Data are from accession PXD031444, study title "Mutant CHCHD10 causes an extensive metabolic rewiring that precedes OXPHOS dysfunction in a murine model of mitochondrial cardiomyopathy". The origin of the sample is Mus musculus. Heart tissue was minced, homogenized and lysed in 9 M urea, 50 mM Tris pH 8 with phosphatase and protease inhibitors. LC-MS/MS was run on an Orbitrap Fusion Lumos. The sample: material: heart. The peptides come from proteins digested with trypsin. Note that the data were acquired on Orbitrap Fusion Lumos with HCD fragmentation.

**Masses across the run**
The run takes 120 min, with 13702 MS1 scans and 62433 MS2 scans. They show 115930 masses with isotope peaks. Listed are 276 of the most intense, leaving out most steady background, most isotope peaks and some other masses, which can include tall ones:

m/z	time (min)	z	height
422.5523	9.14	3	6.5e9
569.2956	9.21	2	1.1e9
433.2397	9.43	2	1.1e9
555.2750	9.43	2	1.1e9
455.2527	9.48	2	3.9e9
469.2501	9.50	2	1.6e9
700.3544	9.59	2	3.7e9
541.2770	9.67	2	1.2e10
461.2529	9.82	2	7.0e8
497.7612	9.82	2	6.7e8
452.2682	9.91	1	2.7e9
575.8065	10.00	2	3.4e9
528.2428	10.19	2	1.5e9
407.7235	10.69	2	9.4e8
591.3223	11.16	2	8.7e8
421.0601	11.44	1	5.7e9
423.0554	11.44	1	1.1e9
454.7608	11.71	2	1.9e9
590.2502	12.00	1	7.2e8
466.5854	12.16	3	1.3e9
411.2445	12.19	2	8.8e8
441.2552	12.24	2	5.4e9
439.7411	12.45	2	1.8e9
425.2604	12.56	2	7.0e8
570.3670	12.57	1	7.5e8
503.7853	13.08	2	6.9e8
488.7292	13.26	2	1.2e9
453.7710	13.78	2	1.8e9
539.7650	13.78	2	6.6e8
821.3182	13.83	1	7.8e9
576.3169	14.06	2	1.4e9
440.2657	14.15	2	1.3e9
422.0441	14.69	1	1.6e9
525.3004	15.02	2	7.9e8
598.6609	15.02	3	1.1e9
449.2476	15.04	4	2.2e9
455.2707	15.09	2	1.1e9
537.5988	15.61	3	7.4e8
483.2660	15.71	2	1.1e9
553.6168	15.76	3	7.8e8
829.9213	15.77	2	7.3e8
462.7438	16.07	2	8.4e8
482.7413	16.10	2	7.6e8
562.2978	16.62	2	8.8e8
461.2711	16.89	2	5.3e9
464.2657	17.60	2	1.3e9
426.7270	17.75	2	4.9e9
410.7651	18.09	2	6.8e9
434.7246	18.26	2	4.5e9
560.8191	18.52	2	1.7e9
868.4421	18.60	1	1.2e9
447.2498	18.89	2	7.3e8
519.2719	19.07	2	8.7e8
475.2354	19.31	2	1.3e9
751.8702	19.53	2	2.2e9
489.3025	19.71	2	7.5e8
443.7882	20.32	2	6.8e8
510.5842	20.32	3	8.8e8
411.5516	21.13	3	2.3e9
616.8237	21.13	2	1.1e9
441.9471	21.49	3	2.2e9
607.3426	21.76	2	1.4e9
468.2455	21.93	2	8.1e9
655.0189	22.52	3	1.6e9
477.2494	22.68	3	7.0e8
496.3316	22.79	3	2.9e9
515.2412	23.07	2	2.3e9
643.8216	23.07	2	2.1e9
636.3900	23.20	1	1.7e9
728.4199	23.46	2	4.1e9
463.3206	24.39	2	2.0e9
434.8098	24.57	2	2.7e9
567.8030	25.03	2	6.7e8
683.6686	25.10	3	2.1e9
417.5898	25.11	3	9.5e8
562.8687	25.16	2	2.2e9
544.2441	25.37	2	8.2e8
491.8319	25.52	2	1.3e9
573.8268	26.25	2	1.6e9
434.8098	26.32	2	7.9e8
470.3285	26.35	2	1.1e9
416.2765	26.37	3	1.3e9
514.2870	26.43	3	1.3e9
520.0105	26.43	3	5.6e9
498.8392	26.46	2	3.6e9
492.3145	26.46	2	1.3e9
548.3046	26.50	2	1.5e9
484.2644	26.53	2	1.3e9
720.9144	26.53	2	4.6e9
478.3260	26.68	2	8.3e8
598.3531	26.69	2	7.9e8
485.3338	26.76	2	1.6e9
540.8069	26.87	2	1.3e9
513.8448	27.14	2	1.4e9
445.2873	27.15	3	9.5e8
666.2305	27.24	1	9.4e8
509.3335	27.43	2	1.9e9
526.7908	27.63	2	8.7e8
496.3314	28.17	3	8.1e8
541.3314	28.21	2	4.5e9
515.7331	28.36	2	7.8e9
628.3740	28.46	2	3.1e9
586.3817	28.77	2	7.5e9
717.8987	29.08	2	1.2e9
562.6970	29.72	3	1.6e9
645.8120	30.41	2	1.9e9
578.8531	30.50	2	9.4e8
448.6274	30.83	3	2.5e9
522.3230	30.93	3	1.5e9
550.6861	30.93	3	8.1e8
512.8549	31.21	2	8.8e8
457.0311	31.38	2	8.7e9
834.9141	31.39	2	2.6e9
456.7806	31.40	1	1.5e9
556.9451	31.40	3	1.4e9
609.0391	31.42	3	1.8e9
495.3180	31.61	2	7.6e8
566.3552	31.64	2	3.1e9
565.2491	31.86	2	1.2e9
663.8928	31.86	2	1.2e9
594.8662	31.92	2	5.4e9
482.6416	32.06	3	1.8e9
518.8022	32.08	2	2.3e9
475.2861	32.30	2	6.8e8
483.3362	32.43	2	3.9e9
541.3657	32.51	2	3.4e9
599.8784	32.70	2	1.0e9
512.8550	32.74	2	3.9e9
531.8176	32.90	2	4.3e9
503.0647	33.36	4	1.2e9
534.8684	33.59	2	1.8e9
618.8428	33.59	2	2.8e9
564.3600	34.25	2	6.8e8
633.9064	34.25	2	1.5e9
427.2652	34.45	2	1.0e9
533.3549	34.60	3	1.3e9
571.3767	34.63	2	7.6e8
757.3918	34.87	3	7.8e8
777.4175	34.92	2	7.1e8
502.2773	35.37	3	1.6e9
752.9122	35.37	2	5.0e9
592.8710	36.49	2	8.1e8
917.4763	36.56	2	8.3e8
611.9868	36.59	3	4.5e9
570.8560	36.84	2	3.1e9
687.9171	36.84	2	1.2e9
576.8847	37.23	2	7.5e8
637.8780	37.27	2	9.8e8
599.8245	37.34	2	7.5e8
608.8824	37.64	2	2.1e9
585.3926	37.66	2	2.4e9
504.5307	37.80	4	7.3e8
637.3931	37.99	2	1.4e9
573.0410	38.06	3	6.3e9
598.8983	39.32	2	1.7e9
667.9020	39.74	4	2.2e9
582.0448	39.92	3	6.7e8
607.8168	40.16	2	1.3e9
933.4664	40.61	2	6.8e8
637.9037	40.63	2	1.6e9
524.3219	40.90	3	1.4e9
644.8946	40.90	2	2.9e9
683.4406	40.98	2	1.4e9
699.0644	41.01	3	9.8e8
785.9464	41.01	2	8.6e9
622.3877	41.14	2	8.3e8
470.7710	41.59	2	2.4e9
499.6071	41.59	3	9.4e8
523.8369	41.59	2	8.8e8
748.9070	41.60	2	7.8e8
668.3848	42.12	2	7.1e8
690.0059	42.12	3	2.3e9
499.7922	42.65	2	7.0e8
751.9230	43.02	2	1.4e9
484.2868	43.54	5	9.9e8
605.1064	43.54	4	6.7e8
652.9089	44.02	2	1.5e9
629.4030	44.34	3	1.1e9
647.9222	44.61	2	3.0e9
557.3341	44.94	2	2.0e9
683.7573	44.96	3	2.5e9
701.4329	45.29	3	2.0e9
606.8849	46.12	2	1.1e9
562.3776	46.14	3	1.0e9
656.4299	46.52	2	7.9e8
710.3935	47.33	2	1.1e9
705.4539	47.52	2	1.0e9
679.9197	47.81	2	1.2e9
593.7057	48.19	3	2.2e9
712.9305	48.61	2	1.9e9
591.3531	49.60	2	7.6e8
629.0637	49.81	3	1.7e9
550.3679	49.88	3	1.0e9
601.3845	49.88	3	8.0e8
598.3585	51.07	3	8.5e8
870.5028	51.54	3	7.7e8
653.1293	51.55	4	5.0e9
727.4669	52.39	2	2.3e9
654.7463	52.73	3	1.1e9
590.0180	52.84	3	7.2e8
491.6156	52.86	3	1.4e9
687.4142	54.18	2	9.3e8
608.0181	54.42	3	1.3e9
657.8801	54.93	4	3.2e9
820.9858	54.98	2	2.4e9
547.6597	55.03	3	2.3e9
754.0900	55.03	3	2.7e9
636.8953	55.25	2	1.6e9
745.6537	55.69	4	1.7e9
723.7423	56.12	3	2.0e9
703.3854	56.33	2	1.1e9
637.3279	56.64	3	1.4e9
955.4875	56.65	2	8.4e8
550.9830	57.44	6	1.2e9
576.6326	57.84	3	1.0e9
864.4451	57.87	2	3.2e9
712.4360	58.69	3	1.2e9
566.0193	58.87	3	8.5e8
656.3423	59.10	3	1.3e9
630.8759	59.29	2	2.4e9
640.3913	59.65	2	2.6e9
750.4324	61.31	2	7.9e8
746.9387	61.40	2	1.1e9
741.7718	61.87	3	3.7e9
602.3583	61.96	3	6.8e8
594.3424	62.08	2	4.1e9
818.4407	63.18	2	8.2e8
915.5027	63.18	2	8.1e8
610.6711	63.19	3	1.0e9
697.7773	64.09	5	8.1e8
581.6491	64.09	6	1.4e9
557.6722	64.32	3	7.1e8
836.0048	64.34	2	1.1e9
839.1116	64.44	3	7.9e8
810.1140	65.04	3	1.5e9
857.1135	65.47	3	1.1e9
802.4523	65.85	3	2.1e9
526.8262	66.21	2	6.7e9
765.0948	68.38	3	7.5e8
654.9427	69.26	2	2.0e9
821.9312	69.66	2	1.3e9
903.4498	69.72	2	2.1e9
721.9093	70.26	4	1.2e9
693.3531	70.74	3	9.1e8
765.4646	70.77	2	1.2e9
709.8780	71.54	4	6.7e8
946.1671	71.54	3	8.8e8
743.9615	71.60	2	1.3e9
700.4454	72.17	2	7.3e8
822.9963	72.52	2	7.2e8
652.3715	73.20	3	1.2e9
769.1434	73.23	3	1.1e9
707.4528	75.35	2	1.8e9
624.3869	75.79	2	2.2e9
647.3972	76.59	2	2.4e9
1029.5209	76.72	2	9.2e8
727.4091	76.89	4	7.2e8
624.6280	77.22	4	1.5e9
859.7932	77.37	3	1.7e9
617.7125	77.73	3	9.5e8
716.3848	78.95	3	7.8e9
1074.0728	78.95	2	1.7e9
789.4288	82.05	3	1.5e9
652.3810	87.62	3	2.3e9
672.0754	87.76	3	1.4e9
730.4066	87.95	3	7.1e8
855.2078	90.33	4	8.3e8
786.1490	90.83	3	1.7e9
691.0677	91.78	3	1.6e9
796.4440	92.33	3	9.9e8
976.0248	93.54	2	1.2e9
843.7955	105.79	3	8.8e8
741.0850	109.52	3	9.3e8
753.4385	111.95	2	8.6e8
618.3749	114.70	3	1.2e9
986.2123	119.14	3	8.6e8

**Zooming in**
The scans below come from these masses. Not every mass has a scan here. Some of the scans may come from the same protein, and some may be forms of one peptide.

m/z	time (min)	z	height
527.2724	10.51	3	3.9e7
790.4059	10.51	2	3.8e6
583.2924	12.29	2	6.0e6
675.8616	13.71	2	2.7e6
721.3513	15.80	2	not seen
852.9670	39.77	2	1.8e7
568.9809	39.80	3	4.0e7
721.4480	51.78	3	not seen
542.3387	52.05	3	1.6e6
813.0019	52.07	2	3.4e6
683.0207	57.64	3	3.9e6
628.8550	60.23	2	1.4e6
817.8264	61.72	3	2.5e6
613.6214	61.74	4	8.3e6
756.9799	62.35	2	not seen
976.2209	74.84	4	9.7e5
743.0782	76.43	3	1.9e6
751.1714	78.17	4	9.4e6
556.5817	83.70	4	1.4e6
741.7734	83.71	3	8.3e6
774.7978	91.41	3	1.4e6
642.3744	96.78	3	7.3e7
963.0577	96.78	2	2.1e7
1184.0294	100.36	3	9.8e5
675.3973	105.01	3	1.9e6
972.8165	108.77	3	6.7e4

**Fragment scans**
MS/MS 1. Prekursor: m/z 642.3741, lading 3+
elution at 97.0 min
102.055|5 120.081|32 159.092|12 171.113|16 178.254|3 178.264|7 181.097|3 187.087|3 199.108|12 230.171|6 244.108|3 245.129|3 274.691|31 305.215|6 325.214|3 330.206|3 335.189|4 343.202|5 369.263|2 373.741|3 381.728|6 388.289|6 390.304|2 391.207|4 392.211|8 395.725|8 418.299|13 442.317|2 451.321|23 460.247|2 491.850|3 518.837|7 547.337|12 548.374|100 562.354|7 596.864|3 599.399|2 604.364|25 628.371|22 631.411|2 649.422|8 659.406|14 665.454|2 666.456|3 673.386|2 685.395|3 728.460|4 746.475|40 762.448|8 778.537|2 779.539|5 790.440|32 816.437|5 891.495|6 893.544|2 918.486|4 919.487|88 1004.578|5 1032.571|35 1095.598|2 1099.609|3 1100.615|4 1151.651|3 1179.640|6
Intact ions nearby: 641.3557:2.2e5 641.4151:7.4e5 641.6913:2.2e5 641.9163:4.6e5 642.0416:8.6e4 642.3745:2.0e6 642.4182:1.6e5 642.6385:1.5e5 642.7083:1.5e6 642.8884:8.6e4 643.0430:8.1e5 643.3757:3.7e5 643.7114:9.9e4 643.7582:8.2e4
Peptide matches:
- [+304.2071]-LEGWELFPTPK[+304.2071] (99%)
Protein: NADH dehydrogenase [ubiquinone] 1 alpha subcomplex subunit 11 (Ndufa11, Q9D8B4)
Fragment matches:
E immonium	102.055
F immonium	120.081
W immonium	159.092
internal PT-CO	171.113
internal PT-H2O	181.097
internal PT	199.108
internal GW	244.108
internal FP	245.129
y2 2+	274.691
intact tag	305.215
y3 2+	325.214
y4 2+	373.741
a1	390.304
b1	418.299
y1	451.321
b2	547.337
y2	548.374
b3	604.364
y3-H2O	631.411
y3	649.422
y4-H2O	728.460
y4	746.475
a4	762.448
b4	790.440
a5	891.495
y5	893.544
b5	919.487
a6	1004.578
b6	1032.571
a7	1151.651
b7	1179.640

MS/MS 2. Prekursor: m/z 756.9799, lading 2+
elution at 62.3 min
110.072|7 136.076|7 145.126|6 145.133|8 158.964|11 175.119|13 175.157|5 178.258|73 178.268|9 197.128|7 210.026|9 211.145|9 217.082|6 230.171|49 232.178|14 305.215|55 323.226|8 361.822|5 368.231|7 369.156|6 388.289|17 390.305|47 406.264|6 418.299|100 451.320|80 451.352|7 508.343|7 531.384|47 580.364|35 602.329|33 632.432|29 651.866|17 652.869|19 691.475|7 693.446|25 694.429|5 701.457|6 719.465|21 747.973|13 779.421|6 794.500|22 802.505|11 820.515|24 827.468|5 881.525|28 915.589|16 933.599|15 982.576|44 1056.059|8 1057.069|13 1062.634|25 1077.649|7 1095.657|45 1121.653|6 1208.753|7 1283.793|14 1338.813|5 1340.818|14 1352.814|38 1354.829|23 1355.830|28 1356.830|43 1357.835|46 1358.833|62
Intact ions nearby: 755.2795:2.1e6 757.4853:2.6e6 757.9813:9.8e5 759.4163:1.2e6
Peptide matches:
- [+304.2071]-IITSTLEK[+304.2071] (99%)
Protein: Peroxisomal bifunctional enzyme (Ehhadh, Q9DBM2)
Fragment matches:
intact tag	305.215
a1	390.305
b1	418.299
y1	451.320
b2	531.384
y2	580.364
b3	632.432
y3	693.446
b4-H2O	701.457
b4	719.465
precursor-H2O 2+	747.973
y4	794.500
b5-H2O	802.505
b5	820.515
y5	881.525
b6-H2O	915.589
b6	933.599
y6	982.576
b7	1062.634
y7-H2O	1077.649
y7	1095.657

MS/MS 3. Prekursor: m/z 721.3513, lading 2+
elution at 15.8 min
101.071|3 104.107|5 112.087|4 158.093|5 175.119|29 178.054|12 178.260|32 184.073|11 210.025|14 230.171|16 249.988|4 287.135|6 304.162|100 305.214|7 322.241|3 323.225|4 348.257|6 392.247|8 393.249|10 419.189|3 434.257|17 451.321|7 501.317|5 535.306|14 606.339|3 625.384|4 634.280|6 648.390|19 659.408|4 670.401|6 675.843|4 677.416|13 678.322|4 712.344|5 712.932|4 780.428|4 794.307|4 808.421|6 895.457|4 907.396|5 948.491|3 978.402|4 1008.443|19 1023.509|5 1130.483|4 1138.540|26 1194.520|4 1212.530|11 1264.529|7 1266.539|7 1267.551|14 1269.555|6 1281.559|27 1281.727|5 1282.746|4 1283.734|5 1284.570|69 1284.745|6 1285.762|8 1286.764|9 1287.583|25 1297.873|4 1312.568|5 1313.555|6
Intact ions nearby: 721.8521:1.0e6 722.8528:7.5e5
Peptide matches:
- [+304.2071]-ETIC[+57.0215]SQDER (99%)
Protein: Coronin-1C (Coro1c, Q9WUM4)
Fragment matches:
Q immonium	101.071
R-NH3 immonium	112.087
y1-NH3	158.093
y1	175.119
y2-NH3	287.135
y2	304.162
intact tag	305.214
y3	419.189
b1	434.257
b2	535.306
y5	634.280
b3	648.390
precursor-H2O 2+	712.344
a4	780.428
y6	794.307
b4	808.421
b5	895.457
y7	907.396
y8	1008.443
b6	1023.509
b7	1138.540

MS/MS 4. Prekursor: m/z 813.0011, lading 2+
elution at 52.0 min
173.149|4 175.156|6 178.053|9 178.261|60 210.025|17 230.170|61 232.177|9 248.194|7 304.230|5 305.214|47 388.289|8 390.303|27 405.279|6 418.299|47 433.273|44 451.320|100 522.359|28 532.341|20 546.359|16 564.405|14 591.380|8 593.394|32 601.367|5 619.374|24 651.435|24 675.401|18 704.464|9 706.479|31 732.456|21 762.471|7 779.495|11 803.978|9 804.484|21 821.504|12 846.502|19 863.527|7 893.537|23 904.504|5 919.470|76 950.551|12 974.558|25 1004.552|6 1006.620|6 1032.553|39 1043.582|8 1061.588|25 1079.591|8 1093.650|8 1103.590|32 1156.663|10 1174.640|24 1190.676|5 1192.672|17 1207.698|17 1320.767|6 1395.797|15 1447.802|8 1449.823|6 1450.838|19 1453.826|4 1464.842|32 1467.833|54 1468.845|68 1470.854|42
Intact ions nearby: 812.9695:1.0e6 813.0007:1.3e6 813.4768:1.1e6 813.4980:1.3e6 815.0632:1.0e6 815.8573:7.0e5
Peptide matches:
- [+304.2071]-INSLNQSIK[+304.2071] (99%)
Protein: Armadillo repeat-containing protein 10 (Armc10, Q9D0L7)
Fragment matches:
intact tag	305.214
a1	390.303
b1	418.299
y1	451.320
b2	532.341
y2	564.405
a3	591.380
b3-H2O	601.367
b3	619.374
y3	651.435
a4	704.464
b4	732.456
y4-NH3	762.471
y4	779.495
precursor-NH3 2+	804.484
b5	846.502
y5	893.537
b6	974.558
y6	1006.620
b7-H2O	1043.582
b7	1061.588
y7	1093.650
b8-H2O	1156.663
y8-NH3	1190.676
y8	1207.698
Another precursor seems to contribute: [+304.2071]-QLEEDIAAK[+304.2071], charge 2, m/z 812.98; its peaks: y2 522.359, b2 546.359, y3 593.394, b3 675.401, y4 706.479, y5 821.504, b5 919.470, y6 950.551, b6 1032.553, y7 1079.591, b7 1103.590, y8 1192.672

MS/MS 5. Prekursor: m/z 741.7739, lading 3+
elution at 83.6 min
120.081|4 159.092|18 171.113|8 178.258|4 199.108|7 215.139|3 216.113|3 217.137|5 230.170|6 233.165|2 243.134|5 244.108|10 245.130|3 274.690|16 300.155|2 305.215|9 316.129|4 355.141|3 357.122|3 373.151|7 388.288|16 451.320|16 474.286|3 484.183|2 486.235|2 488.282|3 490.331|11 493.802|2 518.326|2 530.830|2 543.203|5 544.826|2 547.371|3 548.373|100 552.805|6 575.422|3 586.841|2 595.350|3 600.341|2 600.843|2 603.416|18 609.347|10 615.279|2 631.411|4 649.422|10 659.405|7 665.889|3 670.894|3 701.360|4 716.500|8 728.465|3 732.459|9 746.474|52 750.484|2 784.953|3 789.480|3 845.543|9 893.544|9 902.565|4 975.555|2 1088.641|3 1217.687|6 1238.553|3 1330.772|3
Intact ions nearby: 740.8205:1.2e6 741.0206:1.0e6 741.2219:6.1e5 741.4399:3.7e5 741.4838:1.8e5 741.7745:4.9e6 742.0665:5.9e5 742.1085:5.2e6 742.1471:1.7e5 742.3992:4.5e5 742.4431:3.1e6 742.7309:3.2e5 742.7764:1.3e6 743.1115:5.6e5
Relative to scan 1, this peptide measures about 298.20 Da heavier. The peaks in common include scan 1's y1, y2, y2 2+, y3, y4 and y5. Moved by the same mass: scan 1's b1 to 716.500 (b4 here), b2 to 845.543 (b5 here), b3 to 902.565 (b6 here), b4 to 1088.641 (b7 here), b5 to 1217.687 (b8 here).
Peptide matches:
- IGK[+304.2071]LEGWELFPTPK[+304.2071] (99%)
Protein: NADH dehydrogenase [ubiquinone] 1 alpha subcomplex subunit 11 (Ndufa11, Q9D8B4)
Fragment matches:
F immonium	120.081
W immonium	159.092
b2	171.113
internal PT	199.108
internal LE-CO	215.139
internal GW-CO	216.113
internal LE	243.134
internal GW	244.108
internal FP	245.130
y2 2+	274.690
internal LEG	300.155
intact tag	305.215
internal WE	316.129
internal EGW-H2O	355.141
internal EGW	373.151
y1	451.320
internal LEGW	486.235
internal GK[+304.2071]	490.331
b7 2+	544.826
y2	548.373
a3	575.422
b8-H2O 2+	600.341
b8-H2O 2+ isotope	600.843
b3	603.416
b8 2+	609.347
y3-H2O	631.411
y3	649.422
b9 2+	665.889
b4	716.500
y4-H2O	728.465
internal GK[+304.2071]LE	732.459
y4	746.474
b5	845.543
y5	893.544
b6	902.565
b7	1088.641
b8	1217.687
b9	1330.772

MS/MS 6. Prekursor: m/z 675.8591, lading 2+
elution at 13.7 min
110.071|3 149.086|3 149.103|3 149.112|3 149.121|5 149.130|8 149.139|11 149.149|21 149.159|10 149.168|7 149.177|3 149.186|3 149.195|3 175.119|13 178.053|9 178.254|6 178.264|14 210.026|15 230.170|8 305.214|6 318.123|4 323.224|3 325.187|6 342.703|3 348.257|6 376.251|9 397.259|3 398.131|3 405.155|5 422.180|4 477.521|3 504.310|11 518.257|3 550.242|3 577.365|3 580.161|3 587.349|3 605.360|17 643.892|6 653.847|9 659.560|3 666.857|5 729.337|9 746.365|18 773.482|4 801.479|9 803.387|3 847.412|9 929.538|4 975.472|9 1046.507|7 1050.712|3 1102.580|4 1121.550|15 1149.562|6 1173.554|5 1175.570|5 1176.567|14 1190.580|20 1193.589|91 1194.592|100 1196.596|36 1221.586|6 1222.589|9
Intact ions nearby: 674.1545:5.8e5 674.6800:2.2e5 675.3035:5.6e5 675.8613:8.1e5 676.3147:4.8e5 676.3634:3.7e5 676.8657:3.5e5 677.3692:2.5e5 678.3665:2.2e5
Peptide matches:
- [+304.2071]-AQTPVQSC[+57.0215]R (99%)
Protein: Endoglin (Eng, Q63961)
Fragment matches:
y1	175.119
intact tag	305.214
y2-NH3	318.123
internal PVQ	325.187
a1	348.257
b1	376.251
y3-NH3	405.155
y3	422.180
b2	504.310
y4	550.242
a3	577.365
b3-H2O	587.349
b3	605.360
precursor-H2O 2+	666.857
y6-NH3	729.337
y6	746.365
a5	773.482
b5	801.479
y7	847.412
b6	929.538
y8	975.472

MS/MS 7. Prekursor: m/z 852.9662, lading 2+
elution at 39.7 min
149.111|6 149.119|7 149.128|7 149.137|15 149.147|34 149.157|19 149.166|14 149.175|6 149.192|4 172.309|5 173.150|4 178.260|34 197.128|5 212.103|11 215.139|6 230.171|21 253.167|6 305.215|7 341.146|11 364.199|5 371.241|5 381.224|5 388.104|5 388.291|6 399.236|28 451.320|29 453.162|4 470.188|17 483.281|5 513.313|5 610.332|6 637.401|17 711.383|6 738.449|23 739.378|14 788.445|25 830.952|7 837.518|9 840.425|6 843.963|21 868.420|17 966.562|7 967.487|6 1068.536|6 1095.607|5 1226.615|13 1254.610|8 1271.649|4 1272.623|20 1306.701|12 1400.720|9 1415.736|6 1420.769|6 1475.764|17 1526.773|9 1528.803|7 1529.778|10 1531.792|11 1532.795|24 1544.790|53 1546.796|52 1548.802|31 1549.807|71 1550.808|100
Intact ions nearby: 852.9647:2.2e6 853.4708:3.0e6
Peptide matches:
- ELRPNEEVTWK[+304.2071] (99%)
Protein: NADH dehydrogenase [ubiquinone] 1 beta subcomplex subunit 1 (Ndufb1, P0DN34)
Fragment matches:
a2	215.139
intact tag	305.215
internal PNE	341.146
a3	371.241
b3-H2O	381.224
b3	399.236
y1	451.320
internal PNEE	470.188
b5	610.332
y2	637.401
a6	711.383
y3	738.449
b6	739.378
y10 2+	788.445
y4	837.518
a7	840.425
precursor-H2O 2+	843.963
b7	868.420
y5	966.562
b8	967.487
b9	1068.536
y6	1095.607
a10	1226.615
b10	1254.610
y8	1306.701

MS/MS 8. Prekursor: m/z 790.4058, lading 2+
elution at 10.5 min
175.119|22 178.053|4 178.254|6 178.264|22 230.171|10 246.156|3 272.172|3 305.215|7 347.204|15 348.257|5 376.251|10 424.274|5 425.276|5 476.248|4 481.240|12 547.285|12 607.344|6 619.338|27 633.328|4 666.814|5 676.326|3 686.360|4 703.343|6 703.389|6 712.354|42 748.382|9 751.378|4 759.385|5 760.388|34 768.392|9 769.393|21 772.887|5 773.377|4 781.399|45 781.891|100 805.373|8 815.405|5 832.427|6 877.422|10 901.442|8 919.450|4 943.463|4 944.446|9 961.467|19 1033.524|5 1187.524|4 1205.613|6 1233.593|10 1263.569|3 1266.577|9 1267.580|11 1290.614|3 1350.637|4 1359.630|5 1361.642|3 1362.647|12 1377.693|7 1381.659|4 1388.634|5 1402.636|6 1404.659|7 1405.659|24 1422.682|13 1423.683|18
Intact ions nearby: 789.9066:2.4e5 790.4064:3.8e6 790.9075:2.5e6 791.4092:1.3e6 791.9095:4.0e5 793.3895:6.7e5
Peptide matches:
- [+304.2071]-AGADEERAETAR (99%)
Protein: T-complex protein 1 subunit beta (Cct2, P80314)
Fragment matches:
y1	175.119
y2	246.156
intact tag	305.215
y3	347.204
a1	348.257
b1	376.251
y4	476.248
y8 2+	481.240
y5	547.285
b4	619.338
y6-NH3	686.360
b11 2+	703.343
y6	703.389
b5	748.382
precursor-H2O 2+	781.399
precursor-NH3 2+	781.891
y7-NH3	815.405
y7	832.427
b6	877.422
y8-H2O	943.463
y8-NH3	944.446
y8	961.467
b7	1033.524
y11-NH3	1187.524
a9	1205.613
b9	1233.593

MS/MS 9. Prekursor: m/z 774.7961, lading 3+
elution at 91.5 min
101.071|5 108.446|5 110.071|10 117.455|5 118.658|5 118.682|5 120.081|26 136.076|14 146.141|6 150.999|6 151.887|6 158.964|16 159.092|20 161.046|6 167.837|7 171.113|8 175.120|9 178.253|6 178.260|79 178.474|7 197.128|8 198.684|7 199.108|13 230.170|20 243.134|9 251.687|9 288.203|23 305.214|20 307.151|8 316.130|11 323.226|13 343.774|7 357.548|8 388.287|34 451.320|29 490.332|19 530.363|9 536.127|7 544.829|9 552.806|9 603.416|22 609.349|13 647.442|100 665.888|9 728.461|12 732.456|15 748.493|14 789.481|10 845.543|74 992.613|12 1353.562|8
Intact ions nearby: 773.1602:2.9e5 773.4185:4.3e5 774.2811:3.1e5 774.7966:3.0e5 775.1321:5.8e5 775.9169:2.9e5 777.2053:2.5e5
Relative to scan 5, this peptide measures about 99.07 Da heavier. Recurring here: scan 5's b2, b3, b5, b7 2+, b8 2+ and b9 2+. Moved by the same mass: that scan's y2 to 647.442 (y3 here), y3 to 748.493 (y4 here), y5 to 992.613 (y6 here).
Peptide matches:
- IGK[+304.2071]LEGWELFPTPK[+304.2071]V (99%)
Protein: NADH dehydrogenase [ubiquinone] 1 alpha subcomplex subunit 11 (Ndufa11, Q9D8B4)
Fragment matches:
F immonium	120.081
W immonium	159.092
b2	171.113
intact tag	305.214
b7 2+	544.829
b3	603.416
b8 2+	609.349
y3	647.442
b9 2+	665.888
internal PTPK[+304.2071]	728.461
internal GK[+304.2071]LE	732.456
y4	748.493
b5	845.543
y6	992.613

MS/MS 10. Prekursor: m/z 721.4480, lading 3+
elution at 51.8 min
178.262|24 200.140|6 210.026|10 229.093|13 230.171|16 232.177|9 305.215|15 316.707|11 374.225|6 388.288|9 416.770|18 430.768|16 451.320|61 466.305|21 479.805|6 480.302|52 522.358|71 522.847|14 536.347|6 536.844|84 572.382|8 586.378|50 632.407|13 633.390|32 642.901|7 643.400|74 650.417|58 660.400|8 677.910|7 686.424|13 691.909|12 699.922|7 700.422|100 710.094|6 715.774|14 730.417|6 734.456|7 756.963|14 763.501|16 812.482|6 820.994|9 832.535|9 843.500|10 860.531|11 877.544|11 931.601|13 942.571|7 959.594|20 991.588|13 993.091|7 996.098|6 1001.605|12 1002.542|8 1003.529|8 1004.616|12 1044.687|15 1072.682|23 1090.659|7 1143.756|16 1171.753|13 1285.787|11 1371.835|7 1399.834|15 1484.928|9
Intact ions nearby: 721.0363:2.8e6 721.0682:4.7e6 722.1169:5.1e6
Peptide matches:
- [+304.2071]-RTGQIVLVNNIQAK[+304.2071] (99%)
Protein: Dehydrogenase/reductase SDR family member 7C (Dhrs7c, Q8CHS7)
Fragment matches:
internal NN	229.093
intact tag	305.215
b4 2+	374.225
b5 2+	430.768
y1	451.320
b6 2+	480.302
y2	522.358
b7 2+	536.844
b8 2+	586.378
y3-H2O	632.407
y3-NH3	633.390
b9 2+	643.400
y3	650.417
b10-NH3 2+	691.909
b10 2+	700.422
precursor-NH3 3+	715.774
b4-NH3	730.417
b11 2+	756.963
y4	763.501
b12-NH3 2+	812.482
b12 2+	820.994
a5	832.535
b5-NH3	843.500
b5	860.531
y5	877.544
a6	931.601
b6-NH3	942.571
b6	959.594
y6	991.588
a7	1044.687
b7	1072.682
y7	1090.659
a8	1143.756
b8	1171.753
b9	1285.787
a10	1371.835
b10	1399.834

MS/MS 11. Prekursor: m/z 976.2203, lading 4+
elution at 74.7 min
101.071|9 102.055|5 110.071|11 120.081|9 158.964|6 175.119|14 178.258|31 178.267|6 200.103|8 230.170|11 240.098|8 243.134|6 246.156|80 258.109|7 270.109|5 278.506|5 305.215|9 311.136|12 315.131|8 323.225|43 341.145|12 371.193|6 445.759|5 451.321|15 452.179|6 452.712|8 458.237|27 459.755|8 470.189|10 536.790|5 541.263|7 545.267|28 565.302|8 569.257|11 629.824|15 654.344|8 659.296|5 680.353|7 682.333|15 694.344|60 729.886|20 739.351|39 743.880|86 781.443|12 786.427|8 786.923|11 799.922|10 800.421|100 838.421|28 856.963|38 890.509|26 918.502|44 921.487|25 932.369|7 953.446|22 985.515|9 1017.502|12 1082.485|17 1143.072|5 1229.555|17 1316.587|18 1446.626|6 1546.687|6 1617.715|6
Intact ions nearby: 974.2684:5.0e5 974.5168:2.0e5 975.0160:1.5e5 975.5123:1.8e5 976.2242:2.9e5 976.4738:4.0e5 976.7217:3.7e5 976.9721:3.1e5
Peptide matches: no reliable match
Several fragments fit a peptide of similar m/z: [+304.2071]-FLSEHPGGEEVLLEQAGADATESFEDVGHSPDAR, charge 4, m/z 975.97; its peaks: y1 175.119, y2 246.156, y4 458.237, y5 545.267, y7 739.351, b4 781.443, y8 838.421, b5 918.502, y9 953.446, y10 1082.485, y11 1229.555, y12 1316.587, y15 1617.715

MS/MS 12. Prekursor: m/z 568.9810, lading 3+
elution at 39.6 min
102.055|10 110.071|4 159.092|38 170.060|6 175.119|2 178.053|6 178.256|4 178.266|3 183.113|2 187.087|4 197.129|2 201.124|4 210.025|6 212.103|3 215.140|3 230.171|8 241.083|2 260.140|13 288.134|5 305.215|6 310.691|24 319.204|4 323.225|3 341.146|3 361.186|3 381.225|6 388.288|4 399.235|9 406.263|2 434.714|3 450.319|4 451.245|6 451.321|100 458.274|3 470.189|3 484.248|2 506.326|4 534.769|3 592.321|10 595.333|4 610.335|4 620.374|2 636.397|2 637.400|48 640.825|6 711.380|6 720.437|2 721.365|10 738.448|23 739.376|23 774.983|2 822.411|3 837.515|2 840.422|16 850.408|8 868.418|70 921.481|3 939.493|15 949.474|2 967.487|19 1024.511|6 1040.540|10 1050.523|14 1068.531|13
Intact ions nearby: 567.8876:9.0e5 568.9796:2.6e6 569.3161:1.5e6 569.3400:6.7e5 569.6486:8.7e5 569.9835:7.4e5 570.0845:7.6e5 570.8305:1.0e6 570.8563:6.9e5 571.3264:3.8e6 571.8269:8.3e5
Same neutral mass as scan 7, at another charge and at about the same time. Shared peaks include scan 7's b6, b7, b8, b9, y1, y2, y3 and y4.
Peptide matches:
- ELRPNEEVTWK[+304.2071] (99%)
Protein: NADH dehydrogenase [ubiquinone] 1 beta subcomplex subunit 1 (Ndufb1, P0DN34)
Fragment matches:
a1	102.055
W immonium	159.092
internal VT-H2O	183.113
internal VT	201.124
internal PN	212.103
a2	215.140
internal TW-CO	260.140
internal TW	288.134
intact tag	305.215
y2-NH3 2+	310.691
y2 2+	319.204
internal PNE	341.146
b6-H2O 2+	361.186
b3-H2O	381.225
b3	399.235
b7 2+	434.714
y1	451.321
internal PNEE	470.189
b8 2+	484.248
b9 2+	534.769
b5-H2O	592.321
b5	610.335
y2-NH3	620.374
y2	637.400
a6	711.380
y3-H2O	720.437
b6-H2O	721.365
y3	738.448
b6	739.376
y4	837.515
a7	840.422
b7-H2O	850.408
b7	868.418
a8	939.493
b8-H2O	949.474
b8	967.487
a9	1040.540
b9-H2O	1050.523
b9	1068.531

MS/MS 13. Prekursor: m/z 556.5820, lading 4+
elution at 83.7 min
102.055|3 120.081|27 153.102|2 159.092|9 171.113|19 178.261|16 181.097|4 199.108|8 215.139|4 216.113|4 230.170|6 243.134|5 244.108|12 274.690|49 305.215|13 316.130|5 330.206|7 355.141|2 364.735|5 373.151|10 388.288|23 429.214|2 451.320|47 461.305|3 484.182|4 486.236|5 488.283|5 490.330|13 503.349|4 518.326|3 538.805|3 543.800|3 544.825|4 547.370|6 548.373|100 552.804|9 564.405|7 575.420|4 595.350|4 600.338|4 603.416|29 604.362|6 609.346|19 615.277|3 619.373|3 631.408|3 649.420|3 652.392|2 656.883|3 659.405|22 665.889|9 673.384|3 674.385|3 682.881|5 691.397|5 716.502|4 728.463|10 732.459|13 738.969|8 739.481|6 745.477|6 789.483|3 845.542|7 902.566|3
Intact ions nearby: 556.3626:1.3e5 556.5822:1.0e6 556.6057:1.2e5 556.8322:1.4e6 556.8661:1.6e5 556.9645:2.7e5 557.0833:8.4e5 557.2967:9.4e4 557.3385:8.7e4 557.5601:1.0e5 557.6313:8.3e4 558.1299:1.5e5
The same neutral mass as scan 5, at another charge and at about the same time. The peaks in common include scan 5's b6, b7 2+, b8 2+, b9 2+, y1, y2, y2 2+ and y3.
Peptide matches:
- IGK[+304.2071]LEGWELFPTPK[+304.2071] (99%)
Protein: NADH dehydrogenase [ubiquinone] 1 alpha subcomplex subunit 11 (Ndufa11, Q9D8B4)
Fragment matches:
E immonium	102.055
F immonium	120.081
b2-H2O	153.102
W immonium	159.092
b2	171.113
internal PT-H2O	181.097
internal PT	199.108
internal LE-CO	215.139
internal GW-CO	216.113
internal LE	243.134
internal GW	244.108
y2 2+	274.690
intact tag	305.215
internal WE	316.130
internal EGW-H2O	355.141
y4-H2O 2+	364.735
internal EGW	373.151
internal WEL	429.214
y1	451.320
internal LEGW	486.236
internal GK[+304.2071]	490.330
b7 2+	544.825
y2	548.373
a3	575.420
b8-H2O 2+	600.338
b3	603.416
b8 2+	609.346
y3-H2O	631.408
y3	649.420
b9-H2O 2+	656.883
b9 2+	665.889
b4	716.502
y4-H2O	728.463
internal GK[+304.2071]LE	732.459
b5	845.542
b6	902.566

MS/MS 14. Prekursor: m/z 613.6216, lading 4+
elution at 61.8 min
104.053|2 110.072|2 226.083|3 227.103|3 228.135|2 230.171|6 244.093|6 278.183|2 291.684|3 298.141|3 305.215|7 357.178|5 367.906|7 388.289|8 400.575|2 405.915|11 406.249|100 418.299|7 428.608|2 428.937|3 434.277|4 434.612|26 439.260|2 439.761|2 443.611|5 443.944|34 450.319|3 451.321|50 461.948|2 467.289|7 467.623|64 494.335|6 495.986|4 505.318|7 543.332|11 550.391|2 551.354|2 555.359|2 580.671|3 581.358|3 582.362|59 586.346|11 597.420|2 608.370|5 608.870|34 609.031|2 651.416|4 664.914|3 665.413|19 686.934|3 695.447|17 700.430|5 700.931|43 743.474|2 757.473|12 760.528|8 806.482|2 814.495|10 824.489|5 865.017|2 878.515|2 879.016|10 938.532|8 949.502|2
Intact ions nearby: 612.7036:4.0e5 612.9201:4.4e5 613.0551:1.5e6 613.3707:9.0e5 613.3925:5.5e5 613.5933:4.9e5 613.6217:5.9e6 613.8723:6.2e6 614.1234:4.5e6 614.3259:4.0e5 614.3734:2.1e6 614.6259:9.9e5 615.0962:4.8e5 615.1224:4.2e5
Peptide matches:
- [+304.2071]-LHK[+304.2071]NDIAINELMK[+304.2071] (99%)
Protein: 26S proteasome non-ATPase regulatory subunit 7 (Psmd7, P26516)
Fragment matches:
M immonium	104.053
H immonium	110.072
internal NE-H2O	226.083
internal IN	228.135
internal NE	244.093
b2 2+	278.183
y2 2+	291.684
intact tag	305.215
internal INE	357.178
b4 3+	367.906
b5 3+	406.249
b1	418.299
b6 3+	443.944
y1	451.321
b7 3+	467.623
b3 2+	494.335
b8 3+	505.318
b9 3+	543.332
b4 2+	551.354
b2	555.359
y2	582.362
b10 3+	586.346
b5 2+	608.870
b6 2+	665.413
y3	695.447
b7 2+	700.931
b8 2+	757.473
y4-H2O	806.482
b9 2+	814.495
y4	824.489
b10 2+	879.016
y5	938.532

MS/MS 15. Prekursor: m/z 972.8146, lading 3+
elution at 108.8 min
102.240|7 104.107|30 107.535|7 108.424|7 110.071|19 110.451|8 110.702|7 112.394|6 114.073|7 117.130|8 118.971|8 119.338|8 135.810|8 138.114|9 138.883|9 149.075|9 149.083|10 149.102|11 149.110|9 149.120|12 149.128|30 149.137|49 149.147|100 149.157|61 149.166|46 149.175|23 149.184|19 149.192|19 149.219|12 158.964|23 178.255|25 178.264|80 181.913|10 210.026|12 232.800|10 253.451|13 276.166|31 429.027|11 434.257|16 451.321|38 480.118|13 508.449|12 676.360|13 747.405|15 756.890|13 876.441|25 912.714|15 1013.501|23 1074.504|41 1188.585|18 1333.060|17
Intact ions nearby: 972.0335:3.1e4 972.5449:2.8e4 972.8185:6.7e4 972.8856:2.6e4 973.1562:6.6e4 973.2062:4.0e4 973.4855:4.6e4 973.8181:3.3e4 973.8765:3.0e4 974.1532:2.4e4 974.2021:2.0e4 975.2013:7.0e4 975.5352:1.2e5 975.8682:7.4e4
Peptide matches:
- [+304.2071]-EFYNTDIITEEMLHEAASLETR (90%)
Protein: Exonuclease 3'-5' domain-containing protein 2 (Exd2, Q8VEG4)
Fragment matches:
H immonium	110.071
y2	276.166
b1	434.257
y6	676.360
y7	747.405
y8	876.441
y9	1013.501
b6	1074.504

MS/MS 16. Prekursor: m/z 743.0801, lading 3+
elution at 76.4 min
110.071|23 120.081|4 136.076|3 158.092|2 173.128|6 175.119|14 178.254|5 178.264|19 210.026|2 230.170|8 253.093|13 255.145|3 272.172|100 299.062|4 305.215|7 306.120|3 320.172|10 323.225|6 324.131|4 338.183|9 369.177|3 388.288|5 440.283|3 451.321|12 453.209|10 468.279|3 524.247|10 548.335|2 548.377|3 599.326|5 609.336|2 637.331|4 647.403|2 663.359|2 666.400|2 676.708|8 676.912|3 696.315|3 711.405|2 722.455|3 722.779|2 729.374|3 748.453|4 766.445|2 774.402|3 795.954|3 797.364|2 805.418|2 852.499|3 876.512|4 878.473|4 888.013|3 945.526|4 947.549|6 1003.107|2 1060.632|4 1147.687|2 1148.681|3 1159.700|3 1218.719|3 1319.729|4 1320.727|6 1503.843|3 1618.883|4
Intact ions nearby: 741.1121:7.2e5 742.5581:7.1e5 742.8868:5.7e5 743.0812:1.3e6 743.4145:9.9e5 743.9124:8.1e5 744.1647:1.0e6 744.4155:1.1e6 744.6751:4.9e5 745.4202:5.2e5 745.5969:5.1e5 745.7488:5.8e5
Peptide matches:
- SLHDALC[+57.0215]VLAQTVK[+304.2071]DPR (99%)
Protein: T-complex protein 1 subunit beta (Cct2, P80314)
Fragment matches:
H immonium	110.071
y1-NH3	158.092
a2	173.128
y1	175.119
internal HD	253.093
y2-NH3	255.145
y2	272.172
intact tag	305.215
b3-H2O	320.172
internal HDA	324.131
b3	338.183
b4	453.209
b5	524.247
internal K[+304.2071]D	548.335
a6	609.336
b6	637.331
internal VK[+304.2071]D	647.403
y9 2+	666.400
internal TVK[+304.2071]D	748.453
y11 2+	795.954
b7	797.364
y12 2+	852.499
y13 2+	888.013
y14 2+	945.526
y7	1147.687
y7 isotope	1148.681
y8	1218.719

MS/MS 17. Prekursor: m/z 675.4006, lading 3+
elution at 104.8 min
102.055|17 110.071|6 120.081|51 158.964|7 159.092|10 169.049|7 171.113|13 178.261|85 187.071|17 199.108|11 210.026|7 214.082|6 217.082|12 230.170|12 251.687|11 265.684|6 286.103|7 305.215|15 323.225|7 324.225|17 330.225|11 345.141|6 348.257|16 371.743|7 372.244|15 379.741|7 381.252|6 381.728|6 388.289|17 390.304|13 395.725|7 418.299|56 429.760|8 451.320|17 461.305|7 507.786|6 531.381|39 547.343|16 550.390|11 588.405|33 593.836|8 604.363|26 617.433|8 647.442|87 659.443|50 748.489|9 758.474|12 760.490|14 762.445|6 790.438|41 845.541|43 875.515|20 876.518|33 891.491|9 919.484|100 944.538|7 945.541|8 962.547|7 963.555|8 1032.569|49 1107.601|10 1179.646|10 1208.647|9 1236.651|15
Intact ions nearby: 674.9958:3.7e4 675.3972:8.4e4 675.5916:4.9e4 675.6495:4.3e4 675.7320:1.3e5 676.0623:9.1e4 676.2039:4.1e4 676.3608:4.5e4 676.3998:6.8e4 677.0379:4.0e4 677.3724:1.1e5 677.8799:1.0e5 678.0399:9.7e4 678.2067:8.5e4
Against scan 1, the neutral mass is about 99.08 Da heavier. Shared peaks include scan 1's b1, b2, b3, b4, b5, b6 and b7. Moved by the same mass, divided by the ion's charge: that scan's y1 to 550.390 (y2 here), y2 to 647.442 (y3 here), y2 2+ to 324.225 (y3 2+ here), y3 to 748.489 (y4 here), y4 to 845.541 (y5 here).
Peptide matches:
- [+304.2071]-LEGWELFPTPK[+304.2071]V (90%)
Protein: NADH dehydrogenase [ubiquinone] 1 alpha subcomplex subunit 11 (Ndufa11, Q9D8B4)
Fragment matches:
E immonium	102.055
F immonium	120.081
W immonium	159.092
internal PT-CO	171.113
internal EG	187.071
internal PT	199.108
intact tag	305.215
y3 2+	324.225
a1	390.304
b1	418.299
b2	547.343
y2	550.390
b3	604.363
y3	647.442
y4	748.489
a4	762.445
b4	790.438
y5	845.541
a5	891.491
b5	919.484
b11-NH3 2+	945.541
b6	1032.569
b7	1179.646

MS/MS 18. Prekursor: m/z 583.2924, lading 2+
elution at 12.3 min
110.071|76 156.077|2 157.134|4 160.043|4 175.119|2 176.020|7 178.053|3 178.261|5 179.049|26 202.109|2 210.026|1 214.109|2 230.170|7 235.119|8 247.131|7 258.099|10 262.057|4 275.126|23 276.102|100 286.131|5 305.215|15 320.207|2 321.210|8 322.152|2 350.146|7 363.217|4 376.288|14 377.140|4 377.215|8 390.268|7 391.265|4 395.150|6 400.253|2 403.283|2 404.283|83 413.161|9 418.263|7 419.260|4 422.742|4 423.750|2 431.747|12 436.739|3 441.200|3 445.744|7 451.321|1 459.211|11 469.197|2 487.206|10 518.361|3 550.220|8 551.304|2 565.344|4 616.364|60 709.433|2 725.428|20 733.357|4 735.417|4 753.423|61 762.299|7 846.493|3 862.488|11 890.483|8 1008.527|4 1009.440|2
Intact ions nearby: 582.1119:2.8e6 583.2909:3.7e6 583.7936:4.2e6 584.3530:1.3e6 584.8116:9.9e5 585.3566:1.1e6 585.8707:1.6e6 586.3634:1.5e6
Peptide matches:
- [+304.2071]-VPDHHPC[+57.0215] (98%)
Protein: T-complex protein 1 subunit beta (Cct2, P80314)
Fragment matches:
H immonium	110.071
y1	179.049
internal HP	235.119
internal HH-CO	247.131
internal HH	275.126
y2	276.102
intact tag	305.215
internal PDH	350.146
a1	376.288
b4 2+	377.215
y3-H2O	395.150
b1	404.283
y3	413.161
b5-H2O 2+	436.739
b5 2+	445.744
internal PDHH	487.206
y4	550.220
b3	616.364
a4	725.428
b4-H2O	735.417
b4	753.423
y6	762.299
a5	862.488
b5	890.483

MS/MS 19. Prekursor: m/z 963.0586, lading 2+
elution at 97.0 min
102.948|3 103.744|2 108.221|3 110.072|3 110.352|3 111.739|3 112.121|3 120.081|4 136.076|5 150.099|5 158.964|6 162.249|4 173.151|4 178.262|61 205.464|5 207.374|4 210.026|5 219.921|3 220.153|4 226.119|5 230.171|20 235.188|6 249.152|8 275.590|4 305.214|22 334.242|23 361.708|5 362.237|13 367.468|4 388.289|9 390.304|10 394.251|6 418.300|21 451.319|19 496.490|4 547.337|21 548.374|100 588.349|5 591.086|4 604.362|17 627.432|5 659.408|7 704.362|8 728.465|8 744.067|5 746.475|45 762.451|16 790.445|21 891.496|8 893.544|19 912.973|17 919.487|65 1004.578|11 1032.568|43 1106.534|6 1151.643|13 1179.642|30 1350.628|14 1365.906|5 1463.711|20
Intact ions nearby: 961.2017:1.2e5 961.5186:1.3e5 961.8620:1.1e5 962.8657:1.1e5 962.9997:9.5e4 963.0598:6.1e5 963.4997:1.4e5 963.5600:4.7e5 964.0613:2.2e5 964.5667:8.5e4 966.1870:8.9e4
Same neutral mass as scan 1, in a different charge state and at about the same time. Recurring here: scan 1's b4, b5, b6, b7, y1, y2, y4 and y5.
Peptide matches:
- [+304.2071]-LEGWELFPTPK[+304.2071] (99%)
Protein: NADH dehydrogenase [ubiquinone] 1 alpha subcomplex subunit 11 (Ndufa11, Q9D8B4)
Fragment matches:
F immonium	120.081
intact tag	305.214
a1	390.304
b1	418.300
y1	451.319
b2	547.337
y2	548.374
b3	604.362
y4-H2O	728.465
y4	746.475
a4	762.451
b4	790.445
a5	891.496
y5	893.544
b5	919.487
a6	1004.578
b6	1032.568
a7	1151.643
b7	1179.642

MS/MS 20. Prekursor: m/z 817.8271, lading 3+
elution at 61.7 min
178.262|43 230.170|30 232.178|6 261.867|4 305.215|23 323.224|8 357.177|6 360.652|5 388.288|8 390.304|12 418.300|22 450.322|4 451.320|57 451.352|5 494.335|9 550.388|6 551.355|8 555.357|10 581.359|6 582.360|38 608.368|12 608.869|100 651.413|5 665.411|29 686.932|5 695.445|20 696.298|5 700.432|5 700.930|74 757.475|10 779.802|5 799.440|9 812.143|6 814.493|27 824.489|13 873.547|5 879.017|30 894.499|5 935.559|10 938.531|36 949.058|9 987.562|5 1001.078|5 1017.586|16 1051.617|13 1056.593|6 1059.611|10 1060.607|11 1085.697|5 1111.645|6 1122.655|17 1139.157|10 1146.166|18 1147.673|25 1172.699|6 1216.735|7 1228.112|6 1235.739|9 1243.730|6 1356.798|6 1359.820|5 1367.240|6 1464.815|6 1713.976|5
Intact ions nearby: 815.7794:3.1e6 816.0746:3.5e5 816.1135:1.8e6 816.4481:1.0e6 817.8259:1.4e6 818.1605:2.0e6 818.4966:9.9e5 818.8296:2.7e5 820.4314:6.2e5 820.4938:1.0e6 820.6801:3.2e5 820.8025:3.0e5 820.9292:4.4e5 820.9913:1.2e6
The same neutral mass as scan 14, in a different charge state and at about the same time. Shared peaks include that scan's b8 2+, b9 2+, b10 2+, y1, y2, y3, y4 and y5.
Peptide matches:
- [+304.2071]-LHK[+304.2071]NDIAINELMK[+304.2071] (99%)
Protein: 26S proteasome non-ATPase regulatory subunit 7 (Psmd7, P26516)
Fragment matches:
intact tag	305.215
internal INE	357.177
a1	390.304
b1	418.300
y1	451.320
b3 2+	494.335
b4 2+	551.355
b2	555.357
y2	582.360
b5 2+	608.869
b6 2+	665.411
y3	695.445
b7 2+	700.930
b8 2+	757.475
internal HK[+304.2071]ND	799.440
precursor-NH3 3+	812.143
b9 2+	814.493
y4	824.489
b10 2+	879.017
b11 2+	935.559
y5	938.531
y11 2+	949.058
b12 2+	1001.078
y12 2+	1017.586
y6	1051.617
y7	1122.655
b5	1216.735
y8	1235.739
y10	1464.815

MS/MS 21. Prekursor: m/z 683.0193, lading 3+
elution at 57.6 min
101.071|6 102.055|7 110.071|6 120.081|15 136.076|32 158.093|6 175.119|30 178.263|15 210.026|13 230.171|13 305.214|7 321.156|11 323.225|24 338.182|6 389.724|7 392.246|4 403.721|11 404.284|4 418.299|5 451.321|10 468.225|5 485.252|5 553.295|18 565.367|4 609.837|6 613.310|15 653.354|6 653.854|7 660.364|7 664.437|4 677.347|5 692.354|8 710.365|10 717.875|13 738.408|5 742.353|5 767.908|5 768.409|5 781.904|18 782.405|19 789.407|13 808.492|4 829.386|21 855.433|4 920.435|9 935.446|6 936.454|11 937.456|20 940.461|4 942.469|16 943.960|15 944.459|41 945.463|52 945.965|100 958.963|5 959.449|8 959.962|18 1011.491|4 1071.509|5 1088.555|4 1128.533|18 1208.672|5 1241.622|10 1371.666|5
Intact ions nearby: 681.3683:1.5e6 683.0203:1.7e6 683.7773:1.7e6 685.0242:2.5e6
Peptide matches:
- [+304.2071]-SREELGELSEQFYR (99%)
Protein: Lon protease homolog 2, peroxisomal (Lonp2, Q9DBN5)
Fragment matches:
Q immonium	101.071
E immonium	102.055
F immonium	120.081
Y immonium	136.076
y1-NH3	158.093
y1	175.119
intact tag	305.214
y2-NH3	321.156
y2	338.182
b1	392.246
b4 2+	403.721
y3-NH3	468.225
y3	485.252
b7 2+	553.295
b8 2+	609.837
y4	613.310
b9 2+	653.354
b9 2+ isotope	653.854
b3-NH3	660.364
precursor-NH3 3+	677.347
b10 2+	717.875
y5	742.353
b11 2+	781.904
b11 2+ isotope	782.405
b4-NH3	789.407
y6	829.386
b12 2+	855.433
y7	942.469
y8	1071.509
b7-NH3	1088.555
y9	1128.533
y10	1241.622

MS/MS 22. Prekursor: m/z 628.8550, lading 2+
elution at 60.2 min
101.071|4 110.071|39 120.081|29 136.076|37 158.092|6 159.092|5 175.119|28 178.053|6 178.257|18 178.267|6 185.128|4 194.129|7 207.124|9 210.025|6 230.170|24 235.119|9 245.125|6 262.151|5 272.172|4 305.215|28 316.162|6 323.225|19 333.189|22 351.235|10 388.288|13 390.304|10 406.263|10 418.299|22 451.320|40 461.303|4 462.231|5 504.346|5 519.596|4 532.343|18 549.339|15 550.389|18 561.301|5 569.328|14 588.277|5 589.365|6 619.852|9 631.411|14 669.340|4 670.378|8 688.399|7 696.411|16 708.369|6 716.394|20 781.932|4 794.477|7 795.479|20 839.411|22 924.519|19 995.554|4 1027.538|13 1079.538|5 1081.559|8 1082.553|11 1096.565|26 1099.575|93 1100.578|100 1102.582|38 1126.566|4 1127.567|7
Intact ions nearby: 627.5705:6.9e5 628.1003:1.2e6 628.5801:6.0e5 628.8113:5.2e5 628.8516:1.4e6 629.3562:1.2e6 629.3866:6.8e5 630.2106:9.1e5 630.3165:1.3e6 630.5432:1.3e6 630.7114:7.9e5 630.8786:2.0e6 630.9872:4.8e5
Peptide matches:
- [+304.2071]-IMFVEASR (99%)
Protein: Lon protease homolog 2, peroxisomal (Lonp2, Q9DBN5)
Fragment matches:
F immonium	120.081
y1-NH3	158.092
y1	175.119
y2-NH3	245.125
y2	262.151
intact tag	305.215
y3-NH3	316.162
y3	333.189
a1	390.304
b1	418.299
y4	462.231
b2	549.339
y5	561.301
precursor-H2O 2+	619.852
b3	696.411
y6	708.369
b4	795.479
y7	839.411
b5	924.519
b6	995.554

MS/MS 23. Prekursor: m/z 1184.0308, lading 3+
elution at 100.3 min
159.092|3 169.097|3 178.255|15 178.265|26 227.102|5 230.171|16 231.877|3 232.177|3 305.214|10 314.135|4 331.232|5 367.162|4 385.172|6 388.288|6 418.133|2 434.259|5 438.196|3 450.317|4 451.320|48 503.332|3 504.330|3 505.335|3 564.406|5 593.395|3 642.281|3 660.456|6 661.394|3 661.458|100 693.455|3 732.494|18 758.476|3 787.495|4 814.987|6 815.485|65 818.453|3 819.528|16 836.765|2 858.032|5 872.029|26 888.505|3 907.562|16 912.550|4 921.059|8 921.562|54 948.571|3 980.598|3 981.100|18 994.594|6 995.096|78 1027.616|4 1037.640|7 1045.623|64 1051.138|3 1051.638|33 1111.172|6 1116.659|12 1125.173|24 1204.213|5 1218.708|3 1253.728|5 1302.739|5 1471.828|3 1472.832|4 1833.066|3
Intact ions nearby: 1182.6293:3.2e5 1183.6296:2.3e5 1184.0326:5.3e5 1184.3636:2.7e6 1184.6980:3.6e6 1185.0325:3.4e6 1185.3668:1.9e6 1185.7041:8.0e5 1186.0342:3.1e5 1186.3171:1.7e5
Peptide matches:
- [+304.2071]-ESK[+304.2071]K[+304.2071]EDLAFIFWAPENAPLK[+304.2071] (75%)
Fragment matches:
W immonium	159.092
intact tag	305.214
y3 2+	331.232
b1	434.259
y1	451.320
y2	564.406
y3	661.458
b4 2+	693.455
y4	732.494
b6 2+	815.485
b7 2+	872.029
b8 2+	907.562
b10 2+	1037.640
b11 2+	1111.172
b12 2+	1204.213

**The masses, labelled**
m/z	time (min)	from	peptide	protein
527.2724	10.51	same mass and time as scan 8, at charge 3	[+304.2071]-AGADEERAETAR	Cct2
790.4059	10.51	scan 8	[+304.2071]-AGADEERAETAR	Cct2
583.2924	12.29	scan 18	[+304.2071]-VPDHHPC[+57.0215]	Cct2
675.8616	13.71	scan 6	[+304.2071]-AQTPVQSC[+57.0215]R	Eng
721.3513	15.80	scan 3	[+304.2071]-ETIC[+57.0215]SQDER	Coro1c
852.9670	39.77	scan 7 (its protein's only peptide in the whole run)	ELRPNEEVTWK[+304.2071]	Ndufb1 (rests on one peptide)
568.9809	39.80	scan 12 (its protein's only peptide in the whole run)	ELRPNEEVTWK[+304.2071]	Ndufb1 (rests on one peptide)
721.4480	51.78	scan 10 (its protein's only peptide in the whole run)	[+304.2071]-RTGQIVLVNNIQAK[+304.2071]	Dhrs7c (rests on one peptide)
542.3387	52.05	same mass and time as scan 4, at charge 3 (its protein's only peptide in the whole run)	[+304.2071]-INSLNQSIK[+304.2071]	Armc10 (rests on one peptide)
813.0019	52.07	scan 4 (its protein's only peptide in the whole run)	[+304.2071]-INSLNQSIK[+304.2071]	Armc10 (rests on one peptide)
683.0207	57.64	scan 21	[+304.2071]-SREELGELSEQFYR	Lonp2
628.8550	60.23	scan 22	[+304.2071]-IMFVEASR	Lonp2
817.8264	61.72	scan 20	[+304.2071]-LHK[+304.2071]NDIAINELMK[+304.2071]	Psmd7
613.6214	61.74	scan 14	[+304.2071]-LHK[+304.2071]NDIAINELMK[+304.2071]	Psmd7
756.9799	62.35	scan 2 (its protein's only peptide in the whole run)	[+304.2071]-IITSTLEK[+304.2071]	Ehhadh (rests on one peptide)
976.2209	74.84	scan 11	no label	-
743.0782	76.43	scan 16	SLHDALC[+57.0215]VLAQTVK[+304.2071]DPR	Cct2
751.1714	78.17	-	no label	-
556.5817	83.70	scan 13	IGK[+304.2071]LEGWELFPTPK[+304.2071]	Ndufa11
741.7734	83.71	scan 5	IGK[+304.2071]LEGWELFPTPK[+304.2071]	Ndufa11
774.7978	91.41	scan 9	IGK[+304.2071]LEGWELFPTPK[+304.2071]V	Ndufa11
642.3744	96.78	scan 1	[+304.2071]-LEGWELFPTPK[+304.2071]	Ndufa11
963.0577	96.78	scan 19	[+304.2071]-LEGWELFPTPK[+304.2071]	Ndufa11
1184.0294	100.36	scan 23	[+304.2071]-ESK[+304.2071]K[+304.2071]EDLAFIFWAPENAPLK[+304.2071] (uncertain)	-
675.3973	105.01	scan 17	[+304.2071]-LEGWELFPTPK[+304.2071]V	Ndufa11
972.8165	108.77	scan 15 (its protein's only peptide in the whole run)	[+304.2071]-EFYNTDIITEEMLHEAASLETR	Exd2 (rests on one peptide)

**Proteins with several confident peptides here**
- Scans 1, 5, 9, 13, 17 and 19: 4 peptides of NADH dehydrogenase [ubiquinone] 1 alpha subcomplex subunit 11 (Ndufa11, Q9D8B4). These scans cover residues 127-141 of its 141 residues.
- Scans 8, 16 and 18: 3 peptides of T-complex protein 1 subunit beta (Cct2, P80314). These scans cover residues 14-25, 389-405 and 529-535 of its 535 residues.
- Scans 21 and 22: 2 peptides of Lon protease homolog 2, peroxisomal (Lonp2, Q9DBN5). These scans cover residues 139-152 and 669-676 of its 852 residues.